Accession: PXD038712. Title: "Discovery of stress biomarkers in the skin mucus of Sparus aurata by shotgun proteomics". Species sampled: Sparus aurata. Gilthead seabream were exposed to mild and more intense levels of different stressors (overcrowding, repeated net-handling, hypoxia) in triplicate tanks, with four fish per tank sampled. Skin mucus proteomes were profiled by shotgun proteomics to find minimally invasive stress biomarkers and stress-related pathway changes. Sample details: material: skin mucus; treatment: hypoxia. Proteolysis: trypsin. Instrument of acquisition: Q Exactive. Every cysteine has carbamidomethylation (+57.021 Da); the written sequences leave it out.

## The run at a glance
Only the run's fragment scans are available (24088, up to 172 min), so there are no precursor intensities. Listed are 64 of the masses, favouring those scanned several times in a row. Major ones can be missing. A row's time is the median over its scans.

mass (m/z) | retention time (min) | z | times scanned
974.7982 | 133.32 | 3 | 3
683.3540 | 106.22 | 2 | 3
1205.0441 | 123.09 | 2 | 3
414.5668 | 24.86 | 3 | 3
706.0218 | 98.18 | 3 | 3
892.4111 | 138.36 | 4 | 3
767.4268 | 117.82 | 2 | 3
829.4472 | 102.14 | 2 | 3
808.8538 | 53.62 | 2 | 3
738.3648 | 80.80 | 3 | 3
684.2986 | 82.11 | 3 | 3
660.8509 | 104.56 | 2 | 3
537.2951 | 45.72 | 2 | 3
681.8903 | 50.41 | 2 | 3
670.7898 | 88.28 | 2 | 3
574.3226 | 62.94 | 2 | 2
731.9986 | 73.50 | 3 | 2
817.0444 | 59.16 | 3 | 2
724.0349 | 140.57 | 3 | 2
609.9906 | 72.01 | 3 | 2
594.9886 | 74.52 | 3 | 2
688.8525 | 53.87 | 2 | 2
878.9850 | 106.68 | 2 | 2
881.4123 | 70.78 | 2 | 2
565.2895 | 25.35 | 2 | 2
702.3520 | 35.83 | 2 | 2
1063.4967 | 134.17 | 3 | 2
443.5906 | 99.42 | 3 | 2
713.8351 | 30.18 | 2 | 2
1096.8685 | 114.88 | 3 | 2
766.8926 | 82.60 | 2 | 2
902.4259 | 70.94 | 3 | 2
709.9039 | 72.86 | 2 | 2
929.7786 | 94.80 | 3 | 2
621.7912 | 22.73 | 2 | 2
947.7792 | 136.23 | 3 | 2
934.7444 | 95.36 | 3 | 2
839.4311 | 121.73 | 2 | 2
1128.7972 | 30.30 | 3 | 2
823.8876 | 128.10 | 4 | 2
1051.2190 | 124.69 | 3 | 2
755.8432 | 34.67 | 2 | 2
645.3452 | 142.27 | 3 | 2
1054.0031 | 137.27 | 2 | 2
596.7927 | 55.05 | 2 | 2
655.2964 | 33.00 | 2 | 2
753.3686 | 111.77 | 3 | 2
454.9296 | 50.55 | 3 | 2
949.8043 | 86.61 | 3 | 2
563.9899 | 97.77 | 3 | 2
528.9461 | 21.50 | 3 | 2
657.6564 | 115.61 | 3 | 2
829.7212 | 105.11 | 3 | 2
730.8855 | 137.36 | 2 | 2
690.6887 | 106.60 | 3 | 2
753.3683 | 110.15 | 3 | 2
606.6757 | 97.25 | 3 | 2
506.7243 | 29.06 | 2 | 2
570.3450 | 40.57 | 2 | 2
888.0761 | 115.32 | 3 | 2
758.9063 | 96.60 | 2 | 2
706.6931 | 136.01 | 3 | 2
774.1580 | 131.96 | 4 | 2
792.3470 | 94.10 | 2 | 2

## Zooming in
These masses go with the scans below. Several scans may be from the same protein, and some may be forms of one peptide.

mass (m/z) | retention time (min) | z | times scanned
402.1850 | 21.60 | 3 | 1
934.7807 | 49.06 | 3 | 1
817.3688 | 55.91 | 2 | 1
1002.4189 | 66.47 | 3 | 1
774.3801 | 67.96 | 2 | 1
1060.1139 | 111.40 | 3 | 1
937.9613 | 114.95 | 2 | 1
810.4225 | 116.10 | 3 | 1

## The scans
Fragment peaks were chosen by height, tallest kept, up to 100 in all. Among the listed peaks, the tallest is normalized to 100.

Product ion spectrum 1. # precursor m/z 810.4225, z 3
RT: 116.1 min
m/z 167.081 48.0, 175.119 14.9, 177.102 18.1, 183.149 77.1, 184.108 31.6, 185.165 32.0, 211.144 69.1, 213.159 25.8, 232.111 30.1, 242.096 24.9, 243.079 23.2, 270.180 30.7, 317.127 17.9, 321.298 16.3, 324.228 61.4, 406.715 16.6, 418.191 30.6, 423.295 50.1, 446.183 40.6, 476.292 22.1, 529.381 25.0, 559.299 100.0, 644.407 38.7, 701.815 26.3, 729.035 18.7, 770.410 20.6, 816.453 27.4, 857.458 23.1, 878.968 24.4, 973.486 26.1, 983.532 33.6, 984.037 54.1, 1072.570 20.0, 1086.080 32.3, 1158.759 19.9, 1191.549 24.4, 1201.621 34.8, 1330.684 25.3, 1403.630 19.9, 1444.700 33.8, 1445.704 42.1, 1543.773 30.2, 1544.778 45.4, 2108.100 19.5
Rank 1: QMGFPIIVVDQEQQGDDRILK (prob. 0.90)
Explained peaks: 529.381 [y4] | 644.407 [y5] | 816.453 [y7] | 1072.570 [y9] | 1201.621 [y10] | 1444.700 [y12] | 1543.773 [y13] | 983.532 [y17²⁺] | 317.127 [b3] | 242.096 [b2-H2O] | 243.079 [b2-NH3] | 446.183 [b4-H2O] | 232.111 [a2] | 324.228 [PII internal] | 423.295 [PIIV internal] | 984.037 [y17²⁺ isotope] | 1445.704 [y12 isotope] | 1544.778 [y13 isotope]

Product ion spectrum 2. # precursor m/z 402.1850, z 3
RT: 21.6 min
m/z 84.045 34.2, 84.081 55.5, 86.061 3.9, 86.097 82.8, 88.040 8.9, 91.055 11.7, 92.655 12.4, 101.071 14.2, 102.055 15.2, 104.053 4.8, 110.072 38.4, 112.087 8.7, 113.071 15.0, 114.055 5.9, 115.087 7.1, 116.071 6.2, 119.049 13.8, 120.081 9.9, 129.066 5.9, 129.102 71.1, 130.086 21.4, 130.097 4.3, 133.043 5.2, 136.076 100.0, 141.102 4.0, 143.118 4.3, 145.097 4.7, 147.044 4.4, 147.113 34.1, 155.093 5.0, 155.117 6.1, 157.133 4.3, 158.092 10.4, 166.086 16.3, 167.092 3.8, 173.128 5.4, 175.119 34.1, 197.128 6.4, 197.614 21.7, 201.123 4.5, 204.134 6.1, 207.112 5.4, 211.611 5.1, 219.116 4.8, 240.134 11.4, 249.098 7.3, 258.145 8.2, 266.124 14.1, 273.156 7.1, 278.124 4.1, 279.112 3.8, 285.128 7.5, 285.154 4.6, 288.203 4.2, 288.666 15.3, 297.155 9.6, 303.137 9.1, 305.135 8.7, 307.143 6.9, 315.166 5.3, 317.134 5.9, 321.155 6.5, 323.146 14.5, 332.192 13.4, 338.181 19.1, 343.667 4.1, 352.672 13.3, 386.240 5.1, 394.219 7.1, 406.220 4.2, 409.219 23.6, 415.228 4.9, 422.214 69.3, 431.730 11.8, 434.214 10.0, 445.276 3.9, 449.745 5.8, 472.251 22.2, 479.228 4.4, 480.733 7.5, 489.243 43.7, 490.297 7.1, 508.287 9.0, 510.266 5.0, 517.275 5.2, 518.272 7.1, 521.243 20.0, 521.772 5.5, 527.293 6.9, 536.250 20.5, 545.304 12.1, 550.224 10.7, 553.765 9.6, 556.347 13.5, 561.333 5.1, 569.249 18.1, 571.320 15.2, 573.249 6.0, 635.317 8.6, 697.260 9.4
Rank 1: YDRDM(ox)VAYR (prob. 0.99)
Explained peaks: 175.119 [y1] | 338.181 [y2] | 409.219 [y3] | 508.287 [y4] | 521.243 [y8²⁺] | 550.224 [b4] | 697.260 [b5] | 158.092 [y1-NH3] | 321.155 [y2-NH3] | 489.243 [y8-CH4SO²⁺] | 88.040 [imm D] | 104.053 [imm M] | 112.087 [imm R-NH3] | 136.076 [imm Y]

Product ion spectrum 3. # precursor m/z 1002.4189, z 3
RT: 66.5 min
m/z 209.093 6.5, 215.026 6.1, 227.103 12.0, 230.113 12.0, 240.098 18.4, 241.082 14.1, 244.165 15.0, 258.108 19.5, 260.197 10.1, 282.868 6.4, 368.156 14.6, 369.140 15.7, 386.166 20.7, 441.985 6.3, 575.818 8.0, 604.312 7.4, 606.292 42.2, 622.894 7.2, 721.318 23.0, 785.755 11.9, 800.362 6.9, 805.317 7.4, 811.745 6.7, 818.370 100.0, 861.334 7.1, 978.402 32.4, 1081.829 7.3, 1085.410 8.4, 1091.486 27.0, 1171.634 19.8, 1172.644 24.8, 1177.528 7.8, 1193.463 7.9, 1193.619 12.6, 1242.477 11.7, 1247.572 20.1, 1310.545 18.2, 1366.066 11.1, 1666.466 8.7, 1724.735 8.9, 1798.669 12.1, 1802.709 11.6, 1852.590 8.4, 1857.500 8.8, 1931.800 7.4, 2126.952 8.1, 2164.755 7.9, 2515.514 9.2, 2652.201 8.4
Rank 1: QEQPESGGCTHASEEMGVLCPN(deam)GCELK (prob. 0.90)
Explained peaks: 260.197 [y2] | 606.292 [y5] | 721.318 [y6] | 818.370 [y7] | 978.402 [y8] | 1091.486 [y9] | 1247.572 [y11] | 1310.545 [y24²⁺] | 258.108 [b2] | 386.166 [b3] | 800.362 [y7-H2O] | 1366.066 [y25-NH3²⁺] | 240.098 [b2-H2O] | 241.082 [b2-NH3] | 368.156 [b3-H2O] | 369.140 [b3-NH3] | 1193.463 [b11-H2O] | 805.317 [b15-H2O²⁺] | 1798.669 [b17-NH3] | 230.113 [a2] | 209.093 [PE-H2O internal] | 227.103 [PE internal]

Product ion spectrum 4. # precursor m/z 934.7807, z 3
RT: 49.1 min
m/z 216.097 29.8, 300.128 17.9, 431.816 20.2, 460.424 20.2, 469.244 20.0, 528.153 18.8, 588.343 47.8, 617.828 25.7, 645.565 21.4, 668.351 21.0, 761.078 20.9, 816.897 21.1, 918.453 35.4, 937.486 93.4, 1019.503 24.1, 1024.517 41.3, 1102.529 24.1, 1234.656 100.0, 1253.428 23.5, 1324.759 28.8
Rank 1: NTPTSTYNANSQSTTPLSPHDGVSAVR (prob. 0.90)
Explained peaks: 588.343 [y6] | 937.486 [y9] | 469.244 [y9²⁺] | 1024.517 [y10] | 1234.656 [y12] | 617.828 [y12²⁺] | 668.351 [y13²⁺] | 1019.503 [y20²⁺] | 216.097 [b2] | 918.453 [y18-NH3²⁺] | 300.128 [NAN internal]

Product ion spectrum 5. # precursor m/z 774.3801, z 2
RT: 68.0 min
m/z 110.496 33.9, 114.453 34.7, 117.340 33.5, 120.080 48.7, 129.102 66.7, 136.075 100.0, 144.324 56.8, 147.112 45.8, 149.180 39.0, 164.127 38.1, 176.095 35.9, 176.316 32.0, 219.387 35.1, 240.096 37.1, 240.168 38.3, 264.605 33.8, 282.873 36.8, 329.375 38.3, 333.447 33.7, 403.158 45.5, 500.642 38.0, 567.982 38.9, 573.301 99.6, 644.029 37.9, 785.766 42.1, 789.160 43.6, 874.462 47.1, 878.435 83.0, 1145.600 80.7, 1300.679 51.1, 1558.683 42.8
Rank 1: (pyro)-QQYPGLSIGDCAKK (prob. 0.90)
Explained peaks: 147.112 [y1] | 878.435 [y8] | 1145.600 [y11] | 573.301 [y11²⁺] | 240.096 [b2] | 403.158 [b3] | 129.102 [y1-H2O] | 136.075 [imm Y]

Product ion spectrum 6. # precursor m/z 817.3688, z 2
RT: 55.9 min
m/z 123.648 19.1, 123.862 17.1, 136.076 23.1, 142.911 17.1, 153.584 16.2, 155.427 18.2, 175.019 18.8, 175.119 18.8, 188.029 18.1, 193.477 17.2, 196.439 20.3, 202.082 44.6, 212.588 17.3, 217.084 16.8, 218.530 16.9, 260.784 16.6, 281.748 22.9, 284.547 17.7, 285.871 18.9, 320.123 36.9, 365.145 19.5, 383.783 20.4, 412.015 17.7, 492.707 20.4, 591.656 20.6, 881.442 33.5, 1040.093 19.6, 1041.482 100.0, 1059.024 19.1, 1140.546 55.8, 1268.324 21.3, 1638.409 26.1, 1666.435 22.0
Rank 1: SNYEVCGTNGLTYR (prob. 0.90)
Explained peaks: 175.119 [y1] | 881.442 [y8] | 1041.482 [y9] | 1140.546 [y10] | 202.082 [b2] | 365.145 [b3] | 136.076 [imm Y]

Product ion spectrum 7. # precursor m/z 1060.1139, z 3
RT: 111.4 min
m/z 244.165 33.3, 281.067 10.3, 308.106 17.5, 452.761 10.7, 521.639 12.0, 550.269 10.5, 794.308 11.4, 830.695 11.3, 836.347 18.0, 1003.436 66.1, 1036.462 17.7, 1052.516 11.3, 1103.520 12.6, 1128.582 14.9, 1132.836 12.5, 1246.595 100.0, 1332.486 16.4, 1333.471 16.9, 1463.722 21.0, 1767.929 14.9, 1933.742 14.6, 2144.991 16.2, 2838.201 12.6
Rank 1: FCASGPHNGEDCPSWMVPISICTSEDPK (prob. 0.60)
Explained peaks: 244.165 [y2] | 836.347 [y7] | 1036.462 [y9] | 1246.595 [y11] | 308.106 [b2]

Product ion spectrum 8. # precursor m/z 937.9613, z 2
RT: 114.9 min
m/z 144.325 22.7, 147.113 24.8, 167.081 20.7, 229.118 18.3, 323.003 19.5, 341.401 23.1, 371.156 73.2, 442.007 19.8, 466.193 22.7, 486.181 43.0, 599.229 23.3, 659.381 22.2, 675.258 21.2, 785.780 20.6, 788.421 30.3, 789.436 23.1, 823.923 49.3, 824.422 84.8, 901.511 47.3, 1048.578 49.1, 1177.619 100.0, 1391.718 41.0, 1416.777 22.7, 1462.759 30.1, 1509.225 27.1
Rank 1: (ac)-ADPSADVEFLEGAEVRK (prob. 0.99)
Explained peaks: 147.113 [y1] | 659.381 [y6] | 788.421 [y7] | 901.511 [y8] | 1048.578 [y9] | 1177.619 [y10] | 1391.718 [y12] | 1462.759 [y13] | 823.923 [y15²⁺] | 599.229 [b6] | 466.193 [b5-H2O] | 229.118 [VE internal] | 371.156 [DPSA internal] | 824.422 [y15²⁺ isotope]

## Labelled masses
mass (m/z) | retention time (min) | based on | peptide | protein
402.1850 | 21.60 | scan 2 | YDRDM(ox)VAYR | hmgb2b
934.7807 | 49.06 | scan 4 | NTPTSTYNANSQSTTPLSPHDGVSAVR | SPAG9
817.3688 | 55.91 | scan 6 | SNYEVCGTNGLTYR | igfbp7
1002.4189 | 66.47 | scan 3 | QEQPESGGCTHASEEMGVLCPN(deam)GCELK | fgb
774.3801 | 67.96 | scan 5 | (pyro)-QQYPGLSIGDCAKK | hmgb2b
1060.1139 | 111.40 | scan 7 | FCASGPHNGEDCPSWMVPISICTSEDPK (uncertain) | NPEPPS, if the peptide is right
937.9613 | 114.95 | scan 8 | (ac)-ADPSADVEFLEGAEVRK | safb
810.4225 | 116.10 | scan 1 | QMGFPIIVVDQEQQGDDRILK | NPEPPS

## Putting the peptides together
- Scans 2 and 5: 2 peptides of High mobility group protein B2 (hmgb2b, A0A671UKL0). These scans cover residues 117-130 and 157-165 of its 201 residues.